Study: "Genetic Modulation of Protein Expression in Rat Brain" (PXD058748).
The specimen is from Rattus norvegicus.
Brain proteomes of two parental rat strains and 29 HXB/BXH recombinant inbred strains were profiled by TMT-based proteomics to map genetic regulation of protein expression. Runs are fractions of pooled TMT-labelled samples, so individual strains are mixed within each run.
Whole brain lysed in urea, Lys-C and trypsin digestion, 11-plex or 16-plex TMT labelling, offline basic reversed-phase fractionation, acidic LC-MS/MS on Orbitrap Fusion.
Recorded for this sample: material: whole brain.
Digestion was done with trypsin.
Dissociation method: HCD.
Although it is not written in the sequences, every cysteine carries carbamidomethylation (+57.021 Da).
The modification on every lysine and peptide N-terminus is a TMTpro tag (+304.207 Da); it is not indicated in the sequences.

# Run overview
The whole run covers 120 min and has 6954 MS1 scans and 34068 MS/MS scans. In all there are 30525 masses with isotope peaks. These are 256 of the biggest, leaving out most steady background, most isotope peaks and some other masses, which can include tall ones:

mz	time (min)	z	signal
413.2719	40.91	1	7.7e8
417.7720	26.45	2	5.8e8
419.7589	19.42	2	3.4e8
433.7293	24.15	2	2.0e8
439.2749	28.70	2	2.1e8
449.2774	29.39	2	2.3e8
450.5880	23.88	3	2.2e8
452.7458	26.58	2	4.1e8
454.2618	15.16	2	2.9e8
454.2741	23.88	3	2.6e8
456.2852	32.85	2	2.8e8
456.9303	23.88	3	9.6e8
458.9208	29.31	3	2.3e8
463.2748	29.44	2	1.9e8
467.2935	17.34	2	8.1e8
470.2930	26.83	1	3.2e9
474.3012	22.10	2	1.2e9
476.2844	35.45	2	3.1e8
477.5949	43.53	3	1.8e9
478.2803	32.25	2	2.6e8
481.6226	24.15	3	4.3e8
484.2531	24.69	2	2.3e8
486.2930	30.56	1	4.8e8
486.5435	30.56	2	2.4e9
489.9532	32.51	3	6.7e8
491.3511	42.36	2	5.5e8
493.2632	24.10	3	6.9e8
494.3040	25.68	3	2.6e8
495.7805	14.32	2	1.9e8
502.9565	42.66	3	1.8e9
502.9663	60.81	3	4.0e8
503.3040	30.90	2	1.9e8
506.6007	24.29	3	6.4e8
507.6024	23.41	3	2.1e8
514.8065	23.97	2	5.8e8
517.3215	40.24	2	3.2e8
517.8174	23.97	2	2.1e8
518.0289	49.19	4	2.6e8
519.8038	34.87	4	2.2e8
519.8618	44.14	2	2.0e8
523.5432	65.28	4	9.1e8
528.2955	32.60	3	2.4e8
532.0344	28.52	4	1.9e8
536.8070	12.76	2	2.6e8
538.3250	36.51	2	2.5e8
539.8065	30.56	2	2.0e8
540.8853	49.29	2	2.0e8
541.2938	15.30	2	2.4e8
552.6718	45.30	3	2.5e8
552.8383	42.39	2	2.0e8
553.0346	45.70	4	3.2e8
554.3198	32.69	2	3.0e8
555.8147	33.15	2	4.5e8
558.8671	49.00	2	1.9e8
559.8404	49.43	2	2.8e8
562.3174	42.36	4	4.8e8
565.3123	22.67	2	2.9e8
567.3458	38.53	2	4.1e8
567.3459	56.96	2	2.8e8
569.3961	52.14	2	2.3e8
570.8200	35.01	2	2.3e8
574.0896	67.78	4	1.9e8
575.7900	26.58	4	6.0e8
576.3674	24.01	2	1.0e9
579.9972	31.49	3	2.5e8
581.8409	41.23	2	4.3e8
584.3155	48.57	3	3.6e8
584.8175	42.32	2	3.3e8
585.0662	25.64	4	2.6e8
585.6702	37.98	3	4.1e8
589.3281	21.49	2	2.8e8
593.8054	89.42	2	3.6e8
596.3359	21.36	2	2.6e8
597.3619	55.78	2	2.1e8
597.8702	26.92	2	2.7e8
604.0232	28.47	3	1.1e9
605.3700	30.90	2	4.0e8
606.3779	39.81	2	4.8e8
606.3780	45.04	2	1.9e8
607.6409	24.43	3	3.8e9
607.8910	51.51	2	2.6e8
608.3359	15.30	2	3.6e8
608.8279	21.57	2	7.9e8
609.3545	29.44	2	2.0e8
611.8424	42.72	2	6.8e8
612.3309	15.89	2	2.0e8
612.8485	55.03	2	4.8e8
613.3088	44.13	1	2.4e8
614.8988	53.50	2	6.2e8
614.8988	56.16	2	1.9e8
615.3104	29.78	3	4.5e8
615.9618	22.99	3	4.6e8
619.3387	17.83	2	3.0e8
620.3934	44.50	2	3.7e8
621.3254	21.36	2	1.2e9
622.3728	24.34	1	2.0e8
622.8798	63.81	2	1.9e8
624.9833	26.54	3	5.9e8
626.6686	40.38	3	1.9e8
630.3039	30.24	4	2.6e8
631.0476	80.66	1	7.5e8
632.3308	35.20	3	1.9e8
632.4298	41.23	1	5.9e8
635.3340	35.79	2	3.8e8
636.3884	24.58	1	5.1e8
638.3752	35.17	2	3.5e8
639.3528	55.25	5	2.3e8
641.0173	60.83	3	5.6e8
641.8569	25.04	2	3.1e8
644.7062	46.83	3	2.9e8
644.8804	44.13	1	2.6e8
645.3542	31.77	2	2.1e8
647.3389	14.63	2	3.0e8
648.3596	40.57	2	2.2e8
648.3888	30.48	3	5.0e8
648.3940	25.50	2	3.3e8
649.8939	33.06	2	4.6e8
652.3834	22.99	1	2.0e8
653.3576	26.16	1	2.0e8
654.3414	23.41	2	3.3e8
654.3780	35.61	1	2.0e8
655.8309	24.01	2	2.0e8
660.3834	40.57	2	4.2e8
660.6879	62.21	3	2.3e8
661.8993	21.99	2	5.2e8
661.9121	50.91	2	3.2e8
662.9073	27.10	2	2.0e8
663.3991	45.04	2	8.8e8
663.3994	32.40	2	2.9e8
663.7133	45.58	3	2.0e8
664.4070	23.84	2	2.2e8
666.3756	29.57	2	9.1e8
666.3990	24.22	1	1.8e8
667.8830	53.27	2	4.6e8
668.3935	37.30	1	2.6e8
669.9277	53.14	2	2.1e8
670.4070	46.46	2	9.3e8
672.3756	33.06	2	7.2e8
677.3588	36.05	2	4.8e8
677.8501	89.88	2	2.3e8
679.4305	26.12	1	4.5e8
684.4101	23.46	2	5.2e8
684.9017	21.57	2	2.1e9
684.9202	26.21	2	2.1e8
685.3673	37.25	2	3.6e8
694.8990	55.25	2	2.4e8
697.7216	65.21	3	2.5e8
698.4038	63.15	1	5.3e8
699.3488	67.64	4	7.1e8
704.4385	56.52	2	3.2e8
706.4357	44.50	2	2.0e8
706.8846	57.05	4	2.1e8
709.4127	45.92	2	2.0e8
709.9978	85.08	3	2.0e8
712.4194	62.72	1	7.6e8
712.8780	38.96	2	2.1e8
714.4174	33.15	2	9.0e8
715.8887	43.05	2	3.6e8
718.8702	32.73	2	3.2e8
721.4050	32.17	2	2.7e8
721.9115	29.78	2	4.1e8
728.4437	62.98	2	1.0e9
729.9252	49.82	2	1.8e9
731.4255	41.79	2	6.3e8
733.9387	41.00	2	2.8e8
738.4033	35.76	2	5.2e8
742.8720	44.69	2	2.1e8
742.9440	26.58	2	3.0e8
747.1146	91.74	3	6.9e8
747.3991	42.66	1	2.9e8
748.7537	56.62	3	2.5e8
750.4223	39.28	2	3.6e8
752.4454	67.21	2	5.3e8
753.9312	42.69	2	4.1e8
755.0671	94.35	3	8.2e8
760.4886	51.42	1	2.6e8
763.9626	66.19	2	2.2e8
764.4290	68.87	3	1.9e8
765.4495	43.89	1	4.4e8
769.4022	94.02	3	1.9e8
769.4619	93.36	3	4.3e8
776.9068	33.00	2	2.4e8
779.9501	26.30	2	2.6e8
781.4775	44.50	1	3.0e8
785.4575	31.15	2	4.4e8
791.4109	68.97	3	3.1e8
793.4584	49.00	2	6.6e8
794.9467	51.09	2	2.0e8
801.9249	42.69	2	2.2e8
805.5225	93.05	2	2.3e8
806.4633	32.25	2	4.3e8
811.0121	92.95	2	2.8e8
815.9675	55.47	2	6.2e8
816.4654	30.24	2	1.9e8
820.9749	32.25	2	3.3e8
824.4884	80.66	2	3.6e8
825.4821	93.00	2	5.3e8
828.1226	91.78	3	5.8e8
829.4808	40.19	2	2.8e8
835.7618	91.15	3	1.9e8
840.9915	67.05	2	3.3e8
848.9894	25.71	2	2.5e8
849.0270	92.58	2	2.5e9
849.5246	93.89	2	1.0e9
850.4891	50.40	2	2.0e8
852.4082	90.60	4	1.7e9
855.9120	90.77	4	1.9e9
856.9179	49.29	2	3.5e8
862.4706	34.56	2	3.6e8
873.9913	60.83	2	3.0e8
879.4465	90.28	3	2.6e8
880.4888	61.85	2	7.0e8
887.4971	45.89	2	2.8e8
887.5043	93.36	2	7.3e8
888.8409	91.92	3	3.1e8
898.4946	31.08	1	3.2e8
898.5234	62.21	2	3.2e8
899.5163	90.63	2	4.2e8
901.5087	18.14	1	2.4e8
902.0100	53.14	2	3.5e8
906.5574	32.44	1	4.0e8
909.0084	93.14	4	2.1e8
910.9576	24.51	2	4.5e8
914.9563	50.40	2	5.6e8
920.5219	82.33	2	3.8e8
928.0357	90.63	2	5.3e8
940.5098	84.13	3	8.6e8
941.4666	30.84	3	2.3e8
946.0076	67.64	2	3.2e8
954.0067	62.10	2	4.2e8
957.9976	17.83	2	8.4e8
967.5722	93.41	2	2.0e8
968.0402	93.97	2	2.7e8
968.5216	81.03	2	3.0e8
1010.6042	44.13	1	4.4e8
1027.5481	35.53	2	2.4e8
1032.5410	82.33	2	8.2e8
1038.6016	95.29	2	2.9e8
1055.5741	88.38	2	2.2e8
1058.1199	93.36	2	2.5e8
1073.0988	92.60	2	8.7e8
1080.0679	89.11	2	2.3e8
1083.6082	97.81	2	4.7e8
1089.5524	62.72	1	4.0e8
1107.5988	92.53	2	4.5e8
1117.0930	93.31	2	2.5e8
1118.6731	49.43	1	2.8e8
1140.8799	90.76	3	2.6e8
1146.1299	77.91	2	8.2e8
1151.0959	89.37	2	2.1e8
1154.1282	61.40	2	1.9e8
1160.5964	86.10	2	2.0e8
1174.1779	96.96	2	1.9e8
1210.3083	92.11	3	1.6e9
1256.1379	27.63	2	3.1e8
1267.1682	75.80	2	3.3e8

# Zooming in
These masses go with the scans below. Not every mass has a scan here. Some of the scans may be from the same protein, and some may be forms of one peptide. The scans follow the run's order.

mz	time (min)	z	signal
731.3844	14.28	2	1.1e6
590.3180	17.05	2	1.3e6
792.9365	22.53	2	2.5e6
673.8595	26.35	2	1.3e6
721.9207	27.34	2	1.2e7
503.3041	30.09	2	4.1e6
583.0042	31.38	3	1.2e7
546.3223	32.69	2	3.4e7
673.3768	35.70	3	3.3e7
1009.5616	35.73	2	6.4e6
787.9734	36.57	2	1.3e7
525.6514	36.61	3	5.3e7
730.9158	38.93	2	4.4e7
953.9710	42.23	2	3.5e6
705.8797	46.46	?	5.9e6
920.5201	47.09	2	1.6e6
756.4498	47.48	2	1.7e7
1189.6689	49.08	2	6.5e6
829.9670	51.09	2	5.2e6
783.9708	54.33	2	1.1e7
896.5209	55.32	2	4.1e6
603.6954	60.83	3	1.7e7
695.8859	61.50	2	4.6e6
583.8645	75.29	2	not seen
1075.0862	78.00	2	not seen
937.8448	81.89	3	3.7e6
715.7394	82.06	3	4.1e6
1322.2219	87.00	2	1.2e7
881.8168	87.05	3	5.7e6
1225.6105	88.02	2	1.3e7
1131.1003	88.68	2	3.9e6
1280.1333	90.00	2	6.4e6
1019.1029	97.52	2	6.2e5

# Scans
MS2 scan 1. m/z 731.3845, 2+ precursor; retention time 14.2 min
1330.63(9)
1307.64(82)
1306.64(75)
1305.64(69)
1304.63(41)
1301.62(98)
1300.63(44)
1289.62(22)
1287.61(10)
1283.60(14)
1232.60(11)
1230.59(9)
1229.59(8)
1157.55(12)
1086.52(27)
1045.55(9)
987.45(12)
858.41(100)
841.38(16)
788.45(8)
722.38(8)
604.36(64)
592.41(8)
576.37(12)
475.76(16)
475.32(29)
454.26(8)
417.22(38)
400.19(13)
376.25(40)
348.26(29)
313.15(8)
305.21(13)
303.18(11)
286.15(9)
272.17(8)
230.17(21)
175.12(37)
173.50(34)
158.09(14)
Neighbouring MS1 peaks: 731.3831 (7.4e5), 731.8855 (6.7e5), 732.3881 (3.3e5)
Putative peptide: AVEPSQENGAR
Conf.: 99%
Assigned peaks:
- y1 +R, 175.12
- y3 +GA, 303.18
- y4 +N, 417.22
- y8, 858.41
- y9 +E, 987.45
- y10 +V, 1086.52
- b1 +A, 376.25
- b2 +V, 475.32
- b3 +E, 604.36
- b5 +PS, 788.45
- b7 +QE, 1045.55
- y1-NH3, 158.09
- y3-NH3, 286.15
- y4-NH3, 400.19
- y8-NH3, 841.38
- a1, 348.26
- a3, 576.37
- prec-H2O++, 722.38
- internal PSQ, 313.15
- cleaved tag, 305.21

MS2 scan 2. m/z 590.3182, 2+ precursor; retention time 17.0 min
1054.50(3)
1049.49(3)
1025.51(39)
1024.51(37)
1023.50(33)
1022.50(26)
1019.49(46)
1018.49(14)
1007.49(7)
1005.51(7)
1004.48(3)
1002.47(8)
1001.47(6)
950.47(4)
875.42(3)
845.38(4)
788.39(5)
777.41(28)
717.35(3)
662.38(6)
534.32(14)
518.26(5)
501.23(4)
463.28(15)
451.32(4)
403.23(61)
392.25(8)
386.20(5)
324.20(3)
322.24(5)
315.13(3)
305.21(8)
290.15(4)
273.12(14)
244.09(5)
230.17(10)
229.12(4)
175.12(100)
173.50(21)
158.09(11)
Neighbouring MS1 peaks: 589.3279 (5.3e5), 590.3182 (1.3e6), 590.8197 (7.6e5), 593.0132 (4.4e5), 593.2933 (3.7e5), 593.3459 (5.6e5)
Putative peptide: SAAQDLDR
Conf.: 99%
Assigned peaks:
- y1 +R, 175.12
- y2 +D, 290.15
- y3 +L, 403.23
- y4 +D, 518.26
- y6 +AQ, 717.35
- y7 +A, 788.39
- b1 +S, 392.25
- b2 +A, 463.28
- b3 +A, 534.32
- b4 +Q, 662.38
- b5 +D, 777.41
- b7 +LD, 1005.51
- y1-NH3, 158.09
- y2-NH3, 273.12
- y3-NH3, 386.20
- y4-NH3, 501.23
- internal DL, 229.12
- internal QD, 244.09
- internal AQD, 315.13
- cleaved tag, 305.21

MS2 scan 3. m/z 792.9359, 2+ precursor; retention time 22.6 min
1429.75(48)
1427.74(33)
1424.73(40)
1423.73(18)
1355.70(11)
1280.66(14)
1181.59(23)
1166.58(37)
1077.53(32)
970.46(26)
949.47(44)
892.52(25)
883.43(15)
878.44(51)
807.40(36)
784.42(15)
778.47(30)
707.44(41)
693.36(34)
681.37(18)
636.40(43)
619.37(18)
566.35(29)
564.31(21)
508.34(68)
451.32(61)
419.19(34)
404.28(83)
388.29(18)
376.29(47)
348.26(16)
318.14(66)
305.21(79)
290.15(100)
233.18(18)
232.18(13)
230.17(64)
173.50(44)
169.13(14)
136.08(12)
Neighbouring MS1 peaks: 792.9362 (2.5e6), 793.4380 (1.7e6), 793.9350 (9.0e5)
Putative peptide: VCENAAQGK
Conf.: 99%
Assigned peaks:
- y1 +K, 451.32
- y2 +G, 508.34
- y3 +Q, 636.40
- y4 +A, 707.44
- y5 +A, 778.47
- y6 +N, 892.52
- y8 +CE, 1181.59
- b1 +V, 404.28
- b2 +C, 564.31
- b3 +E, 693.36
- b4 +N, 807.40
- b5 +A, 878.44
- b6 +A, 949.47
- b7 +Q, 1077.53
- y3-NH3, 619.37
- a1, 376.29
- prec-NH3++, 784.42
- cleaved tag, 305.21

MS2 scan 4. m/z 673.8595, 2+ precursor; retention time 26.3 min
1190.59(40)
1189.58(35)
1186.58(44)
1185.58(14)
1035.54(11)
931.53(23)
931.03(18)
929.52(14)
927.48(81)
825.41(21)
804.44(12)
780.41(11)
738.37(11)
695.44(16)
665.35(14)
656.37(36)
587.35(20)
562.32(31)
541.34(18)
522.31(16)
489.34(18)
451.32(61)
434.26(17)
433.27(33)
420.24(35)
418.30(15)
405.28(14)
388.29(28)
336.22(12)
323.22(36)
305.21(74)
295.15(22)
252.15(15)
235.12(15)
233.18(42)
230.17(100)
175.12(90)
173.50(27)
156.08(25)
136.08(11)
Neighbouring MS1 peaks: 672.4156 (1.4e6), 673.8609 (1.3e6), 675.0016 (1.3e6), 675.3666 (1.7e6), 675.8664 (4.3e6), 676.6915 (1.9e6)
Putative peptide: DFGNSPLHR
Conf.: 99%
Assigned peaks:
- y1 +R, 175.12
- y4 +PLH, 522.31
- y7 +GNS, 780.41
- y8 +F, 927.48
- b1 +D, 420.24
- b4 +FGN, 738.37
- b5 +S, 825.41
- b7 +PL, 1035.54
- y2-NH3, 295.15
- prec-NH3++, 665.35
- cleaved tag, 305.21

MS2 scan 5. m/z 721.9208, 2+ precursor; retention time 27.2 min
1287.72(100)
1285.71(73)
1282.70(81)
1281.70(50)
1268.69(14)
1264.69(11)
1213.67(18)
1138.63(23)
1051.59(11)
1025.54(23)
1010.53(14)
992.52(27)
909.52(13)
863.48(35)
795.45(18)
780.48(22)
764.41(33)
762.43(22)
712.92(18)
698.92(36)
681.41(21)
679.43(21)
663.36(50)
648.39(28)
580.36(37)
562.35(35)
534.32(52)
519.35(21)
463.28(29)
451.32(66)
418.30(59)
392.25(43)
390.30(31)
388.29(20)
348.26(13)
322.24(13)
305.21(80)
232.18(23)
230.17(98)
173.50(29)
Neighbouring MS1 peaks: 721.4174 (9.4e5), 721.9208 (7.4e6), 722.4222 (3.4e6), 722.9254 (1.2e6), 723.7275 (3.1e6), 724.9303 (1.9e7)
Putative peptide: LTENTEK
Conf.: 99%
Assigned peaks:
- y1 +K, 451.32
- y2 +E, 580.36
- y3 +T, 681.41
- y4 +N, 795.45
- y6 +TE, 1025.54
- b1 +L, 418.30
- b2 +T, 519.35
- b3 +E, 648.39
- b4 +N, 762.43
- b5 +T, 863.48
- b6 +E, 992.52
- y2-H2O, 562.35
- a1, 390.30
- prec-H2O++, 712.92
- cleaved tag, 305.21

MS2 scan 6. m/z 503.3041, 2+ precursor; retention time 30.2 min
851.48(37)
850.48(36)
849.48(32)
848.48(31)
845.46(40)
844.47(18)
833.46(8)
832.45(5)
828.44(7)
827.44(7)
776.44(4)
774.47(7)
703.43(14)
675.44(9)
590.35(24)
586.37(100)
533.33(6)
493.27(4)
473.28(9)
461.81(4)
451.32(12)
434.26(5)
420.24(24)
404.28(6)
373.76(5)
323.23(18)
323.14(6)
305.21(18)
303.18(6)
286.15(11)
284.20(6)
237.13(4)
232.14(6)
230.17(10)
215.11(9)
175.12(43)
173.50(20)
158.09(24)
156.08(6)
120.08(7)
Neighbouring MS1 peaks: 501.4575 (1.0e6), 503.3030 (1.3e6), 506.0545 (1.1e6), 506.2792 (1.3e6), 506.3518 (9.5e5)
Putative peptide: DLGLAGR
Conf.: 99%
Assigned peaks:
- y1 +R, 175.12
- y2 +G, 232.14
- y3 +A, 303.18
- y5 +GL, 473.28
- y6 +L, 586.37
- b1 +D, 420.24
- b2 +L, 533.33
- b3 +G, 590.35
- b4 +L, 703.43
- b5 +A, 774.47
- y1-NH3, 158.09
- y2-NH3, 215.11
- y3-NH3, 286.15
- a4, 675.44
- internal LGL, 284.20
- cleaved tag, 305.21

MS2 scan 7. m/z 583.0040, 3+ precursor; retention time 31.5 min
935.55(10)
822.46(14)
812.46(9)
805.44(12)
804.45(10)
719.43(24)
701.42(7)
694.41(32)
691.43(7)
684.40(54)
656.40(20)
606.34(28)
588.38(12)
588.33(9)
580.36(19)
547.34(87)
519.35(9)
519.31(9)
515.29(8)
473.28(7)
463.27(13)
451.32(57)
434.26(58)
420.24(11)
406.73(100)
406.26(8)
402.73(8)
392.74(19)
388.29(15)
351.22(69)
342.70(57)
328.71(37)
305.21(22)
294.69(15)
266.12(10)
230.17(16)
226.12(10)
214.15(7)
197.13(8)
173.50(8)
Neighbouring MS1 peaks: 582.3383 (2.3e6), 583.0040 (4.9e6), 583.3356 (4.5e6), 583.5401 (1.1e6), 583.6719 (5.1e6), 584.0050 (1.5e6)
Putative peptide: ELHQLQNEK
Conf.: 99%
Assigned peaks:
- y1 +K, 451.32
- y2 +E, 580.36
- y3 +N, 694.41
- y4 +Q, 822.46
- y5 +L, 935.55
- b1 +E, 434.26
- b2 +L, 547.34
- b3 +H, 684.40
- b3++, 342.70
- b4 +Q, 812.46
- b4++, 406.73
- b5++ +L, 463.27
- y4-H2O, 804.45
- y4-NH3, 805.44
- y4-H2O++, 402.73
- a1, 406.26
- a2, 519.35
- a3, 656.40
- internal HQ, 266.12
- cleaved tag, 305.21

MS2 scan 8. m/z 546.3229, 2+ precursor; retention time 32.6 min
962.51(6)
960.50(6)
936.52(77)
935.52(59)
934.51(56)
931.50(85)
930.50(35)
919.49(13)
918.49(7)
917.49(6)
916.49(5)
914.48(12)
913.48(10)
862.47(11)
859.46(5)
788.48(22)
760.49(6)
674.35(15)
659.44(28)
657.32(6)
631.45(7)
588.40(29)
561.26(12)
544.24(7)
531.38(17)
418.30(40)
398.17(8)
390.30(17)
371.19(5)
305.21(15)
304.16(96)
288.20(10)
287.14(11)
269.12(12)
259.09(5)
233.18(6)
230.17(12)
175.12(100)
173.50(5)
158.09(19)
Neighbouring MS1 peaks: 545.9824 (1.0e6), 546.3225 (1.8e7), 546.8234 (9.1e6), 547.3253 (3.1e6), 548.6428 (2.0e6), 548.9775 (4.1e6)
Putative peptide: LLGAEER
Conf.: 99%
Assigned peaks:
- y1 +R, 175.12
- y2 +E, 304.16
- y5 +GAE, 561.26
- y6 +L, 674.35
- b1 +L, 418.30
- b2 +L, 531.38
- b3 +G, 588.40
- b4 +A, 659.44
- b5 +E, 788.48
- y1-NH3, 158.09
- y2-NH3, 287.14
- y5-NH3, 544.24
- y6-NH3, 657.32
- a1, 390.30
- a4, 631.45
- a5, 760.49
- internal EE, 259.09
- internal LGAE, 371.19
- cleaved tag, 305.21

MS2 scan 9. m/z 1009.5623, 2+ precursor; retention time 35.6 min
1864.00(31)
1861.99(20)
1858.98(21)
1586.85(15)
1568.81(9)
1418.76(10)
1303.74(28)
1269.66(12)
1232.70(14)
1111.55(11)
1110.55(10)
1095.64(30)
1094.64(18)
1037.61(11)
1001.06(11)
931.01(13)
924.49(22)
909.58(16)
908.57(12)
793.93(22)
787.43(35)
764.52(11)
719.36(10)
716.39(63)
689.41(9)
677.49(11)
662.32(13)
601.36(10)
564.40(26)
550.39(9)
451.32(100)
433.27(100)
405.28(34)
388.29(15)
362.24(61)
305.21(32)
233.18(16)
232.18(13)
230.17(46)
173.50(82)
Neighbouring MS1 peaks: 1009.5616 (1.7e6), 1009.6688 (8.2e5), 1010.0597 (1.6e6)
Putative peptide: GAPADAHGEGSSLLK
Conf.: 99%
Assigned peaks:
- y1 +K, 451.32
- y2 +L, 564.40
- y3 +L, 677.49
- y4 +S, 764.52
- y6 +GS, 908.57
- y7 +E, 1037.61
- y8 +G, 1094.64
- b1 +G, 362.24
- b2 +A, 433.27
- b4 +PA, 601.36
- b5 +D, 716.39
- b6 +A, 787.43
- b7 +H, 924.49
- b9 +GE, 1110.55
- b12-H2O++, 662.32
- a2, 405.28
- cleaved tag, 305.21
- b9 M+1, 1111.55

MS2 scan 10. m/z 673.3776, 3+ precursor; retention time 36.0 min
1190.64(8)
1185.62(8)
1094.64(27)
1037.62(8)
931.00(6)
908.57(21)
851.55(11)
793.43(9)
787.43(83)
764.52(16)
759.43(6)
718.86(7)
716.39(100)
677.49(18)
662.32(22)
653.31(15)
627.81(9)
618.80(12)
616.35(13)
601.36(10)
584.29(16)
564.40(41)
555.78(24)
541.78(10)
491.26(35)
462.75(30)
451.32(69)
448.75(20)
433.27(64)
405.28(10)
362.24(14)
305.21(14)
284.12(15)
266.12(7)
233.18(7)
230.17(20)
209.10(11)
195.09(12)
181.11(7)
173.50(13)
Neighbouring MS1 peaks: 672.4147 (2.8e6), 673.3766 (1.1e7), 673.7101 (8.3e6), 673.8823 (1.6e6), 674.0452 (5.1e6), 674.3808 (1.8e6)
Same neutral mass as scan 9, in a different charge state and at about the same time. Shared peaks include scan 9's b6, y1, y2, y3, y4, y6, y7 and y8.
Putative peptide: GAPADAHGEGSSLLK
Conf.: 99%
Assigned peaks:
- y1 +K, 451.32
- y2 +L, 564.40
- y3 +L, 677.49
- y4 +S, 764.52
- y5 +S, 851.55
- y6 +G, 908.57
- y7 +E, 1037.62
- y8 +G, 1094.64
- y9++ +H, 616.35
- y13++, 793.43
- b1 +G, 362.24
- b2 +A, 433.27
- b4 +PA, 601.36
- b5 +D, 716.39
- b6 +A, 787.43
- b7++ +H, 462.75
- b8++ +G, 491.26
- b9++ +E, 555.78
- b10++ +G, 584.29
- b11++ +S, 627.81
- b11-H2O++, 618.80
- b12-H2O++, 662.32
- b13-H2O++, 718.86
- a2, 405.28
- a6, 759.43
- internal AH-CO, 181.11
- internal HG, 195.09
- internal AH, 209.10
- internal AHG, 266.12
- internal PAD, 284.12
- cleaved tag, 305.21

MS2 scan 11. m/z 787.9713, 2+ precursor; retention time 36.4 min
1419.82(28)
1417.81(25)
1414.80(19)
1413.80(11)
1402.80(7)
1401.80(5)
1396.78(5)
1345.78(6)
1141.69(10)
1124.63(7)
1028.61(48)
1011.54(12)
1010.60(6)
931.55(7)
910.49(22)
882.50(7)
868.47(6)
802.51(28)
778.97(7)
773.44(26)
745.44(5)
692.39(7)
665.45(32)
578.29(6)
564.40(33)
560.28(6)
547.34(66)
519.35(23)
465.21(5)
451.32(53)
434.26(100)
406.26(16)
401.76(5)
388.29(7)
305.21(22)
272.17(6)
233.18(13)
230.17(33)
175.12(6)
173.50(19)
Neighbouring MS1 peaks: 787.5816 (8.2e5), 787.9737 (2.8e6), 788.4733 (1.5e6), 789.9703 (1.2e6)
Putative peptide: ELPEHTLK
Conf.: 99%
Assigned peaks:
- y1 +K, 451.32
- y2 +L, 564.40
- y3 +T, 665.45
- y4 +H, 802.51
- y4++, 401.76
- y5 +E, 931.55
- y6 +P, 1028.61
- y7 +L, 1141.69
- b1 +E, 434.26
- b2 +L, 547.34
- b4 +PE, 773.44
- b5 +H, 910.49
- b6 +T, 1011.54
- b7 +L, 1124.63
- y6-H2O, 1010.60
- a1, 406.26
- a2, 519.35
- a4, 745.44
- a5, 882.50
- prec-H2O++, 778.97
- internal PEHT, 465.21
- internal PEHTL, 578.29
- cleaved tag, 305.21

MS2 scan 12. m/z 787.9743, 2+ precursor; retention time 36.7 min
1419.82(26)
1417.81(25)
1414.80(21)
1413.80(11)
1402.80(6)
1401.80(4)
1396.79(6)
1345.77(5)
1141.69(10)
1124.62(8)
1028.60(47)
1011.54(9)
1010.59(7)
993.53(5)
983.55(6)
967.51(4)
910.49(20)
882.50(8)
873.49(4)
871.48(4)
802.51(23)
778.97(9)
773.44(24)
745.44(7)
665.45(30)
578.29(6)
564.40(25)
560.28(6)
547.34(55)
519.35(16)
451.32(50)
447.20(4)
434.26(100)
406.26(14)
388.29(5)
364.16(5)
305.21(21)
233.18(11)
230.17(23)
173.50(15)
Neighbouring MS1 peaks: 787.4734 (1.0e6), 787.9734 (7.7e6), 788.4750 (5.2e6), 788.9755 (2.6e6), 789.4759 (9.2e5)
Same precursor as scan 11 and at about the same time. Recurring here: that scan's b6, b7, y1, y2, y3, y4, y6 and y7.
Putative peptide: ELPEHTLK
Conf.: 99%
Assigned peaks:
- y1 +K, 451.32
- y2 +L, 564.40
- y3 +T, 665.45
- y4 +H, 802.51
- y6 +PE, 1028.60
- y7 +L, 1141.69
- b1 +E, 434.26
- b2 +L, 547.34
- b4 +PE, 773.44
- b5 +H, 910.49
- b6 +T, 1011.54
- b7 +L, 1124.62
- y6-H2O, 1010.59
- b6-H2O, 993.53
- a1, 406.26
- a2, 519.35
- a4, 745.44
- a5, 882.50
- a6, 983.55
- prec-H2O++, 778.97
- internal PEH, 364.16
- internal PEHTL, 578.29
- cleaved tag, 305.21

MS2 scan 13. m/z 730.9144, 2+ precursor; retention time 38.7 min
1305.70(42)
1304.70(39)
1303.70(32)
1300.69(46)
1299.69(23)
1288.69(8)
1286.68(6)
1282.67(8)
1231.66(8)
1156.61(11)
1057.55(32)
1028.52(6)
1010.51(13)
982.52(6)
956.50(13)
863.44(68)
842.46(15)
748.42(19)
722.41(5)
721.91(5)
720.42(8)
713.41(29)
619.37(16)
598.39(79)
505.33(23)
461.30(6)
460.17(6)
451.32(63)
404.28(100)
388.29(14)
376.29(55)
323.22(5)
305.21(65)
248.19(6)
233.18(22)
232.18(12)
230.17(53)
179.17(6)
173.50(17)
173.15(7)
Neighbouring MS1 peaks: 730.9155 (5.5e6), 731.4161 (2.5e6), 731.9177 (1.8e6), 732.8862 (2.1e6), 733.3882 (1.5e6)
Putative peptide: VTNEDFK
Conf.: 99%
Assigned peaks:
- y1 +K, 451.32
- y2 +F, 598.39
- y3 +D, 713.41
- y4 +E, 842.46
- y5 +N, 956.50
- y6 +T, 1057.55
- b1 +V, 404.28
- b2 +T, 505.33
- b3 +N, 619.37
- b4 +E, 748.42
- b5 +D, 863.44
- b6 +F, 1010.51
- a1, 376.29
- a4, 720.42
- a6, 982.52
- prec-H2O++, 721.91
- prec-NH3++, 722.41
- internal TNED, 460.17
- cleaved tag, 305.21

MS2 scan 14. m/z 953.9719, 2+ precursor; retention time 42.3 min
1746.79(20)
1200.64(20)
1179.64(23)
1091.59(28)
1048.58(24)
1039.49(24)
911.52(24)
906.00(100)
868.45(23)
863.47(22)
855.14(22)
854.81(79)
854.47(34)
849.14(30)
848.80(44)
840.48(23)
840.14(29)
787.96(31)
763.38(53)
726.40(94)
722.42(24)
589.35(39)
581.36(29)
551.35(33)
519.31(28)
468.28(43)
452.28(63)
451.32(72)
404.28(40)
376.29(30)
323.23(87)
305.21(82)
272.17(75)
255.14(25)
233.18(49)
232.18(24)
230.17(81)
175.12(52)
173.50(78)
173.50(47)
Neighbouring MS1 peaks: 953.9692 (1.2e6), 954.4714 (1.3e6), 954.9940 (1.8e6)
Putative peptide: VDEDFEECQK
Conf.: 99%
Assigned peaks:
- y1 +K, 451.32
- y4 +ECQ, 868.45
- b1 +V, 404.28
- b2 +D, 519.31
- b4 +ED, 763.38
- b6 +FE, 1039.49
- a1, 376.29
- cleaved tag, 305.21

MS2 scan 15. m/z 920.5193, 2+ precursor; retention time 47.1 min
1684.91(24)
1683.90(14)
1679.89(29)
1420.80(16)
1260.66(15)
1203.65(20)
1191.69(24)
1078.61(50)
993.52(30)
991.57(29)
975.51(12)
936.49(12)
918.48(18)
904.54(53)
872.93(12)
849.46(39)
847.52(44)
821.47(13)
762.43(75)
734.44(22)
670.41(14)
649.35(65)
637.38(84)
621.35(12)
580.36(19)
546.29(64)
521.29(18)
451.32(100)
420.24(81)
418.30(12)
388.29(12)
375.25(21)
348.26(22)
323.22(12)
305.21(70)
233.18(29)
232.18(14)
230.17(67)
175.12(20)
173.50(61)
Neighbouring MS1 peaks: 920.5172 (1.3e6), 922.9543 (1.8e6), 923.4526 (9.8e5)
Putative peptide: DTQLSSGPLGEK
Conf.: 99%
Assigned peaks:
- y1 +K, 451.32
- y2 +E, 580.36
- y3 +G, 637.38
- y5 +PL, 847.52
- y6 +G, 904.54
- y7 +S, 991.57
- y8 +S, 1078.61
- y9 +L, 1191.69
- y11 +TQ, 1420.80
- b1 +D, 420.24
- b2 +T, 521.29
- b3 +Q, 649.35
- b4 +L, 762.43
- b5 +S, 849.46
- b6 +S, 936.49
- b7 +G, 993.52
- b9 +PL, 1203.65
- b10 +G, 1260.66
- b6-H2O, 918.48
- b7-H2O, 975.51
- a3, 621.35
- a4, 734.44
- a5, 821.47
- cleaved tag, 305.21

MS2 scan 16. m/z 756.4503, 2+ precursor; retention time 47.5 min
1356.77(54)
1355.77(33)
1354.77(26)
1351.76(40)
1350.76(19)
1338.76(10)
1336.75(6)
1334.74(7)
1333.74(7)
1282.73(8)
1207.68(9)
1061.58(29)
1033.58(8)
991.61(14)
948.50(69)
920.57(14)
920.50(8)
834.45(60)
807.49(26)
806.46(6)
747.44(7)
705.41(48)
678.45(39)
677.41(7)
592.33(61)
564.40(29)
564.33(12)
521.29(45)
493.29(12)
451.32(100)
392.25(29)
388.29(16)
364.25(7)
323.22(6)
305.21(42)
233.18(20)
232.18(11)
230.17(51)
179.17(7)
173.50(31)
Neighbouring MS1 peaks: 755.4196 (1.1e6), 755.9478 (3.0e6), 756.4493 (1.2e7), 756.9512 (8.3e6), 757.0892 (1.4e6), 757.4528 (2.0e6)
Putative peptide: SEALENIK
Conf.: 99%
Assigned peaks:
- y1 +K, 451.32
- y2 +I, 564.40
- y3 +N, 678.45
- y4 +E, 807.49
- y5 +L, 920.57
- y6 +A, 991.61
- b1 +S, 392.25
- b2 +E, 521.29
- b3 +A, 592.33
- b4 +L, 705.41
- b5 +E, 834.45
- b6 +N, 948.50
- b7 +I, 1061.58
- a1, 364.25
- a2, 493.29
- a3, 564.33
- a4, 677.41
- a5, 806.46
- a6, 920.50
- a7, 1033.58
- prec-H2O++, 747.44
- cleaved tag, 305.21

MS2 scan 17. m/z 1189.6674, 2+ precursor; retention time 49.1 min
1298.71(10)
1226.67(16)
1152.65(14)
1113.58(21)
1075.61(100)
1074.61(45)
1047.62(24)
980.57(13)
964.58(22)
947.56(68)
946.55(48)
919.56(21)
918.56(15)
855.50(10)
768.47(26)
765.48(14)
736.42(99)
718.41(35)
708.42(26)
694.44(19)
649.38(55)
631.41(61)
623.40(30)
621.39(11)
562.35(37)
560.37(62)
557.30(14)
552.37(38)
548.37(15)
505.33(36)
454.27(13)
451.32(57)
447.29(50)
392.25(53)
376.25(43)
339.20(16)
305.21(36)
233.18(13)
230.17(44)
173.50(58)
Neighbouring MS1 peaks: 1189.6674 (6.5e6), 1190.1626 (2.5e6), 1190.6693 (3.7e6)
Putative peptide: AALAHSEEIATSQAAATK
Conf.: 99%
Assigned peaks:
- y1 +K, 451.32
- y2 +T, 552.37
- y3 +A, 623.40
- y4 +A, 694.44
- y5 +A, 765.48
- y7 +SQ, 980.57
- y9 +AT, 1152.65
- b1 +A, 376.25
- b2 +A, 447.29
- b3 +L, 560.37
- b4 +A, 631.41
- b5 +H, 768.47
- b6 +S, 855.50
- b8 +EE, 1113.58
- b9 +I, 1226.67
- cleaved tag, 305.21

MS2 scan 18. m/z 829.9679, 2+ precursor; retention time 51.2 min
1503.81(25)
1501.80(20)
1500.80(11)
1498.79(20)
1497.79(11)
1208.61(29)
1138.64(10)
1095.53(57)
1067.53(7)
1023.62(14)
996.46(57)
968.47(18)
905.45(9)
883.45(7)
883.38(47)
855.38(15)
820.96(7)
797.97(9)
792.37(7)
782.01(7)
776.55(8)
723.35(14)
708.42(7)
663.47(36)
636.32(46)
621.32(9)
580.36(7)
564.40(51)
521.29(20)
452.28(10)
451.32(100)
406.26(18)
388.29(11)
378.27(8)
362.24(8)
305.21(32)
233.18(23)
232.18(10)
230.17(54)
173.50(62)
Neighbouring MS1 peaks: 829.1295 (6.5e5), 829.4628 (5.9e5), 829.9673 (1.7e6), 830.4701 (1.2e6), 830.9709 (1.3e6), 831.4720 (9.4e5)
Putative peptide: TDDSCIVLK
Conf.: 99%
Assigned peaks:
- y1 +K, 451.32
- y2 +L, 564.40
- y3 +V, 663.47
- y4 +I, 776.55
- y6 +SC, 1023.62
- y7 +D, 1138.64
- b1 +T, 406.26
- b2 +D, 521.29
- b3 +D, 636.32
- b4 +S, 723.35
- b5 +C, 883.38
- b6 +I, 996.46
- b7 +V, 1095.53
- b8 +L, 1208.61
- a1, 378.27
- a5, 855.38
- a6, 968.47
- a7, 1067.53
- prec-H2O++, 820.96
- cleaved tag, 305.21

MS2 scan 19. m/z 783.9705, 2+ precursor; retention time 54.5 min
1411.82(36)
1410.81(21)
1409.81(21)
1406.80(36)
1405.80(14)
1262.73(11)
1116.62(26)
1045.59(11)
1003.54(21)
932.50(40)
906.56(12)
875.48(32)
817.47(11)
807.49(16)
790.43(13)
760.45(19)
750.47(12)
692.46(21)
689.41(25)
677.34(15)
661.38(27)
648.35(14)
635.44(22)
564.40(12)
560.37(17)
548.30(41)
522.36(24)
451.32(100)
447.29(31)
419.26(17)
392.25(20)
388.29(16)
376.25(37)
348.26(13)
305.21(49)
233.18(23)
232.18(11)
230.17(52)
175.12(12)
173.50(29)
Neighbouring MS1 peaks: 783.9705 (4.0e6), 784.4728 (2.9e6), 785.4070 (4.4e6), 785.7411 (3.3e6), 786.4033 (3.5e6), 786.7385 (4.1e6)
Putative peptide: AALEQDLAK
Conf.: 99%
Assigned peaks:
- y1 +K, 451.32
- y2 +A, 522.36
- y3 +L, 635.44
- y4 +D, 750.47
- b1 +A, 376.25
- b2 +A, 447.29
- b3 +L, 560.37
- b4 +E, 689.41
- b5 +Q, 817.47
- b6 +D, 932.50
- b7 +L, 1045.59
- b8 +A, 1116.62
- a1, 348.26
- cleaved tag, 305.21

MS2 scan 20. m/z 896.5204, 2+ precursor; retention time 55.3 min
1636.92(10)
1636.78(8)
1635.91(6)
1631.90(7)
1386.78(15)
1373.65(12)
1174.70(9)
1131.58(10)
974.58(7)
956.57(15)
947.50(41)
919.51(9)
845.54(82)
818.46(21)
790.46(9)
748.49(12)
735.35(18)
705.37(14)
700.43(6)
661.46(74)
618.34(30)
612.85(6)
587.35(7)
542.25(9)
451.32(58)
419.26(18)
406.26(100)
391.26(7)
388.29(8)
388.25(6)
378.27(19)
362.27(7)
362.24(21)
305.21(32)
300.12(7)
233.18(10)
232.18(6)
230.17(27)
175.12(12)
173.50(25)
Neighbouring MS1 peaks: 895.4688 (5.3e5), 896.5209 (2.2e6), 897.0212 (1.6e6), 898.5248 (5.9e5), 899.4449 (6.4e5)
Putative peptide: TPDSLEPSPLK
Conf.: 99%
Assigned peaks:
- y1 +K, 451.32
- y3 +PL, 661.46
- y4 +S, 748.49
- y5 +P, 845.54
- y6 +E, 974.58
- y8 +SL, 1174.70
- y10 +PD, 1386.78
- b1 +T, 406.26
- b3 +PD, 618.34
- b4 +S, 705.37
- b5 +L, 818.46
- b6 +E, 947.50
- b8 +PS, 1131.58
- y6-H2O, 956.57
- a1, 378.27
- a5, 790.46
- a6, 919.51
- internal PDS, 300.12
- internal PDSLE, 542.25
- cleaved tag, 305.21
Probable co-eluting peptide: NPAIQNDFSYYR [z=2] - y1 175.12, b3 587.35, b4 700.43, y5 735.35, y11 1373.65

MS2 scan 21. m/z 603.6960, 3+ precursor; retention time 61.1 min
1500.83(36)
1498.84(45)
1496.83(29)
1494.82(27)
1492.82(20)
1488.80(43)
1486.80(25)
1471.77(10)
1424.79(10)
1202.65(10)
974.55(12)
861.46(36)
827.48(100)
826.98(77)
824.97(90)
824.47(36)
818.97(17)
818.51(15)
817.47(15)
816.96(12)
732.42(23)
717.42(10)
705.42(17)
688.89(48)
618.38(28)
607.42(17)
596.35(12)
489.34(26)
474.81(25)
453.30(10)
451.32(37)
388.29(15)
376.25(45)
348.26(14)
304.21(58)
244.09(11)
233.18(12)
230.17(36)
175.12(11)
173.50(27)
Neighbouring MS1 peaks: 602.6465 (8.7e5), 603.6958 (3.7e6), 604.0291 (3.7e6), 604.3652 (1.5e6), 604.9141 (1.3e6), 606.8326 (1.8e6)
Putative peptide: AIENELLDRK
Conf.: 99%
Assigned peaks:
- y1 +K, 451.32
- y2 +R, 607.42
- y2++, 304.21
- y5++ +LLD, 474.81
- y7++ +NE, 596.35
- y9++ +IE, 717.42
- b1 +A, 376.25
- b2 +I, 489.34
- b3 +E, 618.38
- b4 +N, 732.42
- b5 +E, 861.46
- b6 +L, 974.55
- b8 +LD, 1202.65
- y3-NH3, 705.42
- y4-NH3, 818.51
- a1, 348.26

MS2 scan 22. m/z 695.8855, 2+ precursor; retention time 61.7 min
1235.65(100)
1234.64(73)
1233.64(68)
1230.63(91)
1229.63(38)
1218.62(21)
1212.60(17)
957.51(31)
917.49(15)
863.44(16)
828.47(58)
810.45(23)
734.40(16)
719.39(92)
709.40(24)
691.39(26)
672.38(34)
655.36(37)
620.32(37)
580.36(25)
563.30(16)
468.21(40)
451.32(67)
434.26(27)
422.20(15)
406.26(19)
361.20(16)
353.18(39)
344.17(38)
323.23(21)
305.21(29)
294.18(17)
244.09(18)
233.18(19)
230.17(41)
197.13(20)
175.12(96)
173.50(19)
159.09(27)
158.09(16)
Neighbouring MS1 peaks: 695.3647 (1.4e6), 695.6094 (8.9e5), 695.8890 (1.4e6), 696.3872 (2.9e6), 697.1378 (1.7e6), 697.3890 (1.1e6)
Putative peptide: EEGVPTLWR
Conf.: 99%
Assigned peaks:
- y1 +R, 175.12
- y2 +W, 361.20
- y5 +PTL, 672.38
- y7 +GV, 828.47
- y8 +E, 957.51
- b1 +E, 434.26
- b2 +E, 563.30
- b3 +G, 620.32
- b4 +V, 719.39
- b6 +PT, 917.49
- y1-NH3, 158.09
- y2-NH3, 344.17
- y5-NH3, 655.36
- a1, 406.26
- a4, 691.39
- internal VP, 197.13
- imm(W), 159.09
- cleaved tag, 305.21

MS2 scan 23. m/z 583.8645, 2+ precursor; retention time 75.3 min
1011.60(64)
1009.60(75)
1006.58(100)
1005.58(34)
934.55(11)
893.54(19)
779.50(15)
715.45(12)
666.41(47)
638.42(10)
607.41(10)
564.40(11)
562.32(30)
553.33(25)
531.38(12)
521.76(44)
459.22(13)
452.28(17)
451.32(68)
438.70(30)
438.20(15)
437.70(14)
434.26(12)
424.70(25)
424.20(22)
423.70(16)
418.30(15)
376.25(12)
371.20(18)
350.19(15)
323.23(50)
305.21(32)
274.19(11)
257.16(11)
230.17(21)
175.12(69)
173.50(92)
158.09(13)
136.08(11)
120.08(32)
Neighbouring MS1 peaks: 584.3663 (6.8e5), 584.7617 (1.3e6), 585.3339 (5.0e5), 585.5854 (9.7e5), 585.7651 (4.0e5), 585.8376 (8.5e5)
Putative peptide: FTILNVR
Conf.: 99%
Assigned peaks:
- y1 +R, 175.12
- y2 +V, 274.19
- y6, 715.45
- b1 +F, 452.28
- b2 +T, 553.33
- b3 +I, 666.41
- b4 +L, 779.50
- b5 +N, 893.54
- y1-NH3, 158.09
- y2-NH3, 257.16
- y3-NH3, 371.20
- a3, 638.42
- imm(F), 120.08
- cleaved tag, 305.21

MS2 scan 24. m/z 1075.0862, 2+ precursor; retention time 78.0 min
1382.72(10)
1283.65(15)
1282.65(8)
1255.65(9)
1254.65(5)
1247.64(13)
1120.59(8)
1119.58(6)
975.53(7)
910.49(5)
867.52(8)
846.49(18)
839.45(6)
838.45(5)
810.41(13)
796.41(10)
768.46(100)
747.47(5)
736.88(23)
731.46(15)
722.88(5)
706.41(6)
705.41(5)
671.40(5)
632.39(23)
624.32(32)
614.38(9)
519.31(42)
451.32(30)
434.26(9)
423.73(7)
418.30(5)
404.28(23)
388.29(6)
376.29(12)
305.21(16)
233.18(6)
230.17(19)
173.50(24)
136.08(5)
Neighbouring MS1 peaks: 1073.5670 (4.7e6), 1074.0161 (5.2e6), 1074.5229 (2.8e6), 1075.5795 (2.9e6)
Putative peptide: VDLVDESGYVPGYK
Conf.: 99%
Assigned peaks:
- y1 +K, 451.32
- y2 +Y, 614.38
- y3 +G, 671.40
- y4 +P, 768.46
- y5 +V, 867.52
- b1 +V, 404.28
- b2 +D, 519.31
- b3 +L, 632.39
- b4 +V, 731.46
- b5 +D, 846.49
- b6 +E, 975.53
- b8 +SG, 1119.58
- b9 +Y, 1282.65
- a1, 376.29
- a9, 1254.65
- imm(Y), 136.08
- cleaved tag, 305.21
- b8 M+1, 1120.59

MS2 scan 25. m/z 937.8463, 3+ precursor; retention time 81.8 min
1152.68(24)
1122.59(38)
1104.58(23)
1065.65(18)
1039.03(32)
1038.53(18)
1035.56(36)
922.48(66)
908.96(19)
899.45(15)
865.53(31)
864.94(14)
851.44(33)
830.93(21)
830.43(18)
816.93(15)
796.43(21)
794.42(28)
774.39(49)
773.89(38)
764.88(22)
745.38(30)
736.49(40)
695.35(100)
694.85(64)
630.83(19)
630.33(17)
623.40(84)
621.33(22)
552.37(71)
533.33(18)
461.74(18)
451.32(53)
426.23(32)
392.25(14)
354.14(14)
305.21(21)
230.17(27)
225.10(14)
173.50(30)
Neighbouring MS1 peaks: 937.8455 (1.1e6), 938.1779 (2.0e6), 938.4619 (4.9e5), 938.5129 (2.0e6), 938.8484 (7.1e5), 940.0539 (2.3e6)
Putative peptide: SSSEVGALSHETGLSSLEIATK
Conf.: 99%
Assigned peaks:
- y1 +K, 451.32
- y2 +T, 552.37
- y3 +A, 623.40
- y4 +I, 736.49
- y5 +E, 865.53
- y7 +SL, 1065.65
- y7++, 533.33
- y8 +S, 1152.68
- b1 +S, 392.25
- b4 +SSE, 695.35
- b5 +V, 794.42
- b6 +G, 851.44
- b7 +A, 922.48
- b8 +L, 1035.56
- b9 +S, 1122.59
- b10++ +H, 630.33
- b11++ +E, 694.85
- b12++ +T, 745.38
- b13++ +G, 773.89
- b14++ +L, 830.43
- b18++, 1038.53
- b9-H2O, 1104.58
- b10-H2O++, 621.33
- b13-H2O++, 764.88
- b15-H2O++, 864.94
- internal SH, 225.10
- internal SHE, 354.14
- cleaved tag, 305.21
- b10++ M+1, 630.83
- b13++ M+1, 774.39
- b14++ M+1, 830.93
- b18++ M+1, 1039.03

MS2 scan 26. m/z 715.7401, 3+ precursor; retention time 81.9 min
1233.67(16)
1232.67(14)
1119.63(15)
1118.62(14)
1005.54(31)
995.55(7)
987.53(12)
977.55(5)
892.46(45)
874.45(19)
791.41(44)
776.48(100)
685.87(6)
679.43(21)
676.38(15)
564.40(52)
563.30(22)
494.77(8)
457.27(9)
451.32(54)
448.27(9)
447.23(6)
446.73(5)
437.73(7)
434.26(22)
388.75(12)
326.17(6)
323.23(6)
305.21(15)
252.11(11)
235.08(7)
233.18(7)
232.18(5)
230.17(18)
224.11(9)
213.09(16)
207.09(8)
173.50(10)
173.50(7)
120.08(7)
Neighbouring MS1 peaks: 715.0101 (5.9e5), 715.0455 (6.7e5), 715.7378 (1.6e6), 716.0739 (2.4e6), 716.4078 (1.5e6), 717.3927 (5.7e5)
Putative peptide: EELDTLLNHPDIK
Conf.: 99%
Assigned peaks:
- y1 +K, 451.32
- y2 +I, 564.40
- y3 +D, 679.43
- y4 +P, 776.48
- y4++, 388.75
- y5++ +H, 457.27
- b1 +E, 434.26
- b2 +E, 563.30
- b3 +L, 676.38
- b4 +D, 791.41
- b5 +T, 892.46
- b6 +L, 1005.54
- b7 +L, 1118.62
- b8 +N, 1232.67
- y5-H2O++, 448.27
- b5-H2O, 874.45
- b6-H2O, 987.53
- a6, 977.55
- internal PD, 213.09
- internal NH-CO, 224.11
- internal NH, 252.11
- internal PDI, 326.17
- cleaved tag, 305.21
- b7 M+1, 1119.63
- b8 M+1, 1233.67

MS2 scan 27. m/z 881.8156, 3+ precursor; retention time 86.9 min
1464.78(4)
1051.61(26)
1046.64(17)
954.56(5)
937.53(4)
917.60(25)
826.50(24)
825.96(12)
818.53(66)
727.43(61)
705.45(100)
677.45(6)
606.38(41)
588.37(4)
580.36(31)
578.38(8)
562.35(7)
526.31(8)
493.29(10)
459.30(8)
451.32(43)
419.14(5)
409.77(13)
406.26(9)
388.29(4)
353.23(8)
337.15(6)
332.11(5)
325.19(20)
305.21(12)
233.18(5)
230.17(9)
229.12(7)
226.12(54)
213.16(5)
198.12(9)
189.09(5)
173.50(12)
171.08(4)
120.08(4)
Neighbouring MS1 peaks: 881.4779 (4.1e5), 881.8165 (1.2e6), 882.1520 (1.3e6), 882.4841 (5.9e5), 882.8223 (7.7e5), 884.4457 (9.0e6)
Putative peptide: TSLVIVESTDDQPQVFEK
Conf.: 99%
Assigned peaks:
- y1 +K, 451.32
- y2 +E, 580.36
- y3 +F, 727.43
- y4 +V, 826.50
- y5 +Q, 954.56
- y6 +P, 1051.61
- y6++, 526.31
- b1 +T, 406.26
- b2 +S, 493.29
- b3 +L, 606.38
- b4 +V, 705.45
- b5 +I, 818.53
- b6 +V, 917.60
- b7 +E, 1046.64
- b11, 1464.78
- y2-H2O, 562.35
- y5-NH3, 937.53
- b3-H2O, 588.37
- a3, 578.38
- a4, 677.45
- internal ST-H2O, 171.08
- internal ST, 189.09
- internal QP-CO, 198.12
- internal LV, 213.16
- internal QP, 226.12
- internal VE, 229.12
- internal PQV, 325.19
- internal TDD, 332.11
- internal STDD, 419.14
- imm(F), 120.08
- cleaved tag, 305.21

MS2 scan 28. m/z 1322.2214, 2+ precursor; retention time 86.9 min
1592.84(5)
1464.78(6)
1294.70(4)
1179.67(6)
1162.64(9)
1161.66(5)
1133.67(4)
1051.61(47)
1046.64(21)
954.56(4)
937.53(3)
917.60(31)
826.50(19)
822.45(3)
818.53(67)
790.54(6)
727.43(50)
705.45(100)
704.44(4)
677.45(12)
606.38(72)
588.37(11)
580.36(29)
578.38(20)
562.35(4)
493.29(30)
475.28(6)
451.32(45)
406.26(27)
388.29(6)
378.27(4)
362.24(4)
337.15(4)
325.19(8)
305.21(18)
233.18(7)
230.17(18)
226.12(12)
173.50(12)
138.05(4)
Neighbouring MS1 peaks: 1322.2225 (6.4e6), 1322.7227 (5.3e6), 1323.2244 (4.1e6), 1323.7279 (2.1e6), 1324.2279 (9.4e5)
Same neutral mass as scan 27, at another charge and at about the same time. Shared peaks include scan 27's b7, b11, y1, y2, y3, y4, y5 and y6.
Putative peptide: TSLVIVESTDDQPQVFEK
Conf.: 99%
Assigned peaks:
- y1 +K, 451.32
- y2 +E, 580.36
- y3 +F, 727.43
- y4 +V, 826.50
- y5 +Q, 954.56
- y6 +P, 1051.61
- y7 +Q, 1179.67
- y8 +D, 1294.70
- b1 +T, 406.26
- b2 +S, 493.29
- b3 +L, 606.38
- b4 +V, 705.45
- b5 +I, 818.53
- b6 +V, 917.60
- b7 +E, 1046.64
- b8 +S, 1133.67
- b11 +TDD, 1464.78
- b12 +Q, 1592.84
- y2-H2O, 562.35
- y5-NH3, 937.53
- y7-H2O, 1161.66
- y7-NH3, 1162.64
- b2-H2O, 475.28
- b3-H2O, 588.37
- a1, 378.27
- a3, 578.38
- a4, 677.45
- a5, 790.54
- internal QP, 226.12
- internal PQV, 325.19
- cleaved tag, 305.21

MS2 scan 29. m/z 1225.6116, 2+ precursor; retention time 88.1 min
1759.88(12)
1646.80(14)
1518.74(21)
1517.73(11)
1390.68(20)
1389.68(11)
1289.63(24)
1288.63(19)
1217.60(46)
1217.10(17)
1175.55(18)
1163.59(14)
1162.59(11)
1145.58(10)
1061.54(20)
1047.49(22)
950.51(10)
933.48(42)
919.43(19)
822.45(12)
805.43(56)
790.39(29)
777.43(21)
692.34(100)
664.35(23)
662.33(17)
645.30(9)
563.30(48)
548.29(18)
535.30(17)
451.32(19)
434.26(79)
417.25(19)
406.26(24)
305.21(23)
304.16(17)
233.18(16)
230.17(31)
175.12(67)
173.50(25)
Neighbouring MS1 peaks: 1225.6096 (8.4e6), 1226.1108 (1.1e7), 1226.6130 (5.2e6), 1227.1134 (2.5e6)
Putative peptide: EEELQQTLQQEQNMLER
Conf.: 99%
Assigned peaks:
- y1 +R, 175.12
- y2 +E, 304.16
- y3 +L, 417.25
- y4 +M, 548.29
- y5 +N, 662.33
- y6 +Q, 790.39
- y7 +E, 919.43
- y8 +Q, 1047.49
- y9 +Q, 1175.55
- y10 +L, 1288.63
- y11 +T, 1389.68
- y12 +Q, 1517.73
- b1 +E, 434.26
- b2 +E, 563.30
- b3 +E, 692.34
- b4 +L, 805.43
- b5 +Q, 933.48
- b6 +Q, 1061.54
- b7 +T, 1162.59
- y5-NH3, 645.30
- a1, 406.26
- a2, 535.30
- a3, 664.35
- a4, 777.43
- prec-NH3++, 1217.10
- cleaved tag, 305.21
- b7 M+1, 1163.59
- prec-NH3++ M+1, 1217.60
- y10 M+1, 1289.63

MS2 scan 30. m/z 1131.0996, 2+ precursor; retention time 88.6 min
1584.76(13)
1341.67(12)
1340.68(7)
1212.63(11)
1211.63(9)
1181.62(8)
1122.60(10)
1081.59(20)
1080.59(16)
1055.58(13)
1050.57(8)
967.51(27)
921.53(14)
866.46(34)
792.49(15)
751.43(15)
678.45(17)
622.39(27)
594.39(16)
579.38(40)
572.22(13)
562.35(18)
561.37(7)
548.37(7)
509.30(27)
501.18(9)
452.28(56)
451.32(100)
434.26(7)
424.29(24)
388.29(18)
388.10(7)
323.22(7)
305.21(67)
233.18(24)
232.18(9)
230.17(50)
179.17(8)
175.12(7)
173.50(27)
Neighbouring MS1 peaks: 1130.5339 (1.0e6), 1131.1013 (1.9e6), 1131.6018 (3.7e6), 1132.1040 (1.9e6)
Putative peptide: FGIEDTLMEENVQK
Conf.: 99%
Assigned peaks:
- y1 +K, 451.32
- y2 +Q, 579.38
- y3 +V, 678.45
- y4 +N, 792.49
- y5 +E, 921.53
- y6 +E, 1050.57
- y7 +M, 1181.62
- b1 +F, 452.28
- b2 +G, 509.30
- b3 +I, 622.39
- b4 +E, 751.43
- b5 +D, 866.46
- b6 +T, 967.51
- b7 +L, 1080.59
- b8 +M, 1211.63
- b9 +E, 1340.68
- y2-H2O, 561.37
- y2-NH3, 562.35
- a1, 424.29
- a3, 594.39
- prec-NH3++, 1122.60
- cleaved tag, 305.21
- b7 M+1, 1081.59
- b8 M+1, 1212.63

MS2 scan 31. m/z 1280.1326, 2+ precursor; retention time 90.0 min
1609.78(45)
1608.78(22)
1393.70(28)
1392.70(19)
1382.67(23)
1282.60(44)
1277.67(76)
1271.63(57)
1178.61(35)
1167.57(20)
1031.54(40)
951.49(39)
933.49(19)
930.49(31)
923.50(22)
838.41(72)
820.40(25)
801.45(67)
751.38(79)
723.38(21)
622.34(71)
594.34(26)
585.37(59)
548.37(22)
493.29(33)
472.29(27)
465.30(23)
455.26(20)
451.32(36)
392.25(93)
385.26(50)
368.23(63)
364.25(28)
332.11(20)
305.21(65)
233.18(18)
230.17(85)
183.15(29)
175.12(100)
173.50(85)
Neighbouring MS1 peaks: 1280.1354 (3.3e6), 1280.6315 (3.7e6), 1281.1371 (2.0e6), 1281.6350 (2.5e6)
Putative peptide: STEESLSEDVFTESELSPIR
Conf.: 99%
Assigned peaks:
- y1 +R, 175.12
- y3 +PI, 385.26
- y4 +S, 472.29
- y5 +L, 585.37
- y7 +SE, 801.45
- y8 +E, 930.49
- y9 +T, 1031.54
- y10 +F, 1178.61
- y11 +V, 1277.67
- y12 +D, 1392.70
- y14 +SE, 1608.78
- b1 +S, 392.25
- b2 +T, 493.29
- b3 +E, 622.34
- b4 +E, 751.38
- b5 +S, 838.41
- b6 +L, 951.49
- b8 +SE, 1167.57
- b9 +D, 1282.60
- y3-NH3, 368.23
- y4-NH3, 455.26
- b5-H2O, 820.40
- b6-H2O, 933.49
- a1, 364.25
- a2, 465.30
- a3, 594.34
- a4, 723.38
- a6, 923.50
- prec-NH3++, 1271.63
- internal SED, 332.11
- cleaved tag, 305.21
- y12 M+1, 1393.70

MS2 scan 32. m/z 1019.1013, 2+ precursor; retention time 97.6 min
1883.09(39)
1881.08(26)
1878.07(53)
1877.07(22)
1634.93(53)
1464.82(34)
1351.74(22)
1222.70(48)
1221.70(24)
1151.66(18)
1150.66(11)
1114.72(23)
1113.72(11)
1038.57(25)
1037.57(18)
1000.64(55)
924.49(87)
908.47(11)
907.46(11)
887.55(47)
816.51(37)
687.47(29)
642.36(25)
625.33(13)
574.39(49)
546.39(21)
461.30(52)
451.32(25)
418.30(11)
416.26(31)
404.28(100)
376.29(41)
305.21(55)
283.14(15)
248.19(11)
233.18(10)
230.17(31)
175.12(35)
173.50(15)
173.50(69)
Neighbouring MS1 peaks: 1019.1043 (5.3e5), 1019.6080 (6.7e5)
Putative peptide: VGLLEALLPGQPEAVAR
Conf.: 99%
Assigned peaks:
- y1 +R, 175.12
- y4 +AVA, 416.26
- y6 +PE, 642.36
- y9 +PGQ, 924.49
- y10 +L, 1037.57
- y11 +L, 1150.66
- y12 +A, 1221.70
- b1 +V, 404.28
- b2 +G, 461.30
- b3 +L, 574.39
- b4 +L, 687.47
- b5 +E, 816.51
- b6 +A, 887.55
- b7 +L, 1000.64
- b8 +L, 1113.72
- y6-NH3, 625.33
- y9-NH3, 907.46
- a1, 376.29
- a3, 546.39
- internal PGQ, 283.14
- cleaved tag, 305.21
- y9-NH3 M+1, 908.47

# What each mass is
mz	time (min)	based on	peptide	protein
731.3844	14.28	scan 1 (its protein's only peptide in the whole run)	AVEPSQENGAR	Rcsd1 (rests on one peptide)
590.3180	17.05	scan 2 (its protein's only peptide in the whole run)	SAAQDLDR	Ppfia4 (rests on one peptide)
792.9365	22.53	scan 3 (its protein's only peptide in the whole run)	VCENAAQGK	Cdh5 (rests on one peptide)
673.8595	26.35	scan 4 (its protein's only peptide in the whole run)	DFGNSPLHR	Ptbp2 (rests on one peptide)
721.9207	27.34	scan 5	LTENTEK	Ank2
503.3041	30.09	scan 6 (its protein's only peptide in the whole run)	DLGLAGR	Dcxr (rests on one peptide)
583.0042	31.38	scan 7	ELHQLQNEK	Slk
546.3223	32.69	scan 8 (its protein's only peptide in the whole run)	LLGAEER	Septin4 (or a close relative) (rests on one peptide)
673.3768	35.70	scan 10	GAPADAHGEGSSLLK	Oxr1
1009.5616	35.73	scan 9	GAPADAHGEGSSLLK	Oxr1
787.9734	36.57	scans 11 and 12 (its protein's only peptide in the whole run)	ELPEHTLK	Gc (rests on one peptide)
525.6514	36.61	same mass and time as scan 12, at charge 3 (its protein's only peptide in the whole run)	ELPEHTLK	Gc (rests on one peptide)
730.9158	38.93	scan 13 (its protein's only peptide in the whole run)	VTNEDFK	Psmc1 (rests on one peptide)
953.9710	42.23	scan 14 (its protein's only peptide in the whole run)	VDEDFEECQK	Urgcp (rests on one peptide)
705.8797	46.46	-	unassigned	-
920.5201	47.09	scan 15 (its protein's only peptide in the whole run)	DTQLSSGPLGEK	Insyn2a (rests on one peptide)
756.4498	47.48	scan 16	SEALENIK	Eea1
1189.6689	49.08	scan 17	AALAHSEEIATSQAAATK	Plec
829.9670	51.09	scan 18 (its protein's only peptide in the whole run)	TDDSCIVLK	Armc8 (rests on one peptide)
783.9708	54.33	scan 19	AALEQDLAK	Eea1
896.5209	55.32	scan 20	TPDSLEPSPLK	Ank2
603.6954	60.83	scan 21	AIENELLDRK	Gss
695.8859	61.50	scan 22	EEGVPTLWR	Slc25a11
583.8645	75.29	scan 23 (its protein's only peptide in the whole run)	FTILNVR	Ptpn9 (rests on one peptide)
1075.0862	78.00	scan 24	VDLVDESGYVPGYK	Tppp
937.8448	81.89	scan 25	SSSEVGALSHETGLSSLEIATK	Oxr1
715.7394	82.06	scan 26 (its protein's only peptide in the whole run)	EELDTLLNHPDIK	Arl6 (rests on one peptide)
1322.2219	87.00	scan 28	TSLVIVESTDDQPQVFEK	Ank2
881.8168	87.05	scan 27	TSLVIVESTDDQPQVFEK	Ank2
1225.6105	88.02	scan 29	EEELQQTLQQEQNMLER	Plec
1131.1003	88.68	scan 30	FGIEDTLMEENVQK	Scgn
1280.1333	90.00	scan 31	STEESLSEDVFTESELSPIR	Oxr1
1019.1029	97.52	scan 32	VGLLEALLPGQPEAVAR	Gss

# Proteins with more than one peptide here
- Scans 5, 20, 27 and 28: 3 peptides of Ankyrin 2 (Ank2, F1M5N3). These scans cover residues 2120-2126, 2411-2421 and 3787-3804 of its 4017 residues.
- Scans 9, 10, 25 and 31: 3 peptides of Oxidation resistance protein 1 (Oxr1, Q4V8B0). These scans cover residues 323-342, 394-415 and 526-540 of its 839 residues.
- Scans 16 and 19: 2 peptides of Early endosome antigen 1 (Eea1, A0A8I6AIN6). These scans cover residues 939-946 and 1232-1240 of its 1558 residues.
- Scans 17 and 29: 2 peptides of Plectin (Plec, P30427). These scans cover residues 2202-2218 and 2747-2764 of its 4687 residues.
- Scans 21 and 32: 2 peptides of Glutathione synthetase (Gss, P46413). These scans cover residues 222-231 and 314-330 of its 474 residues.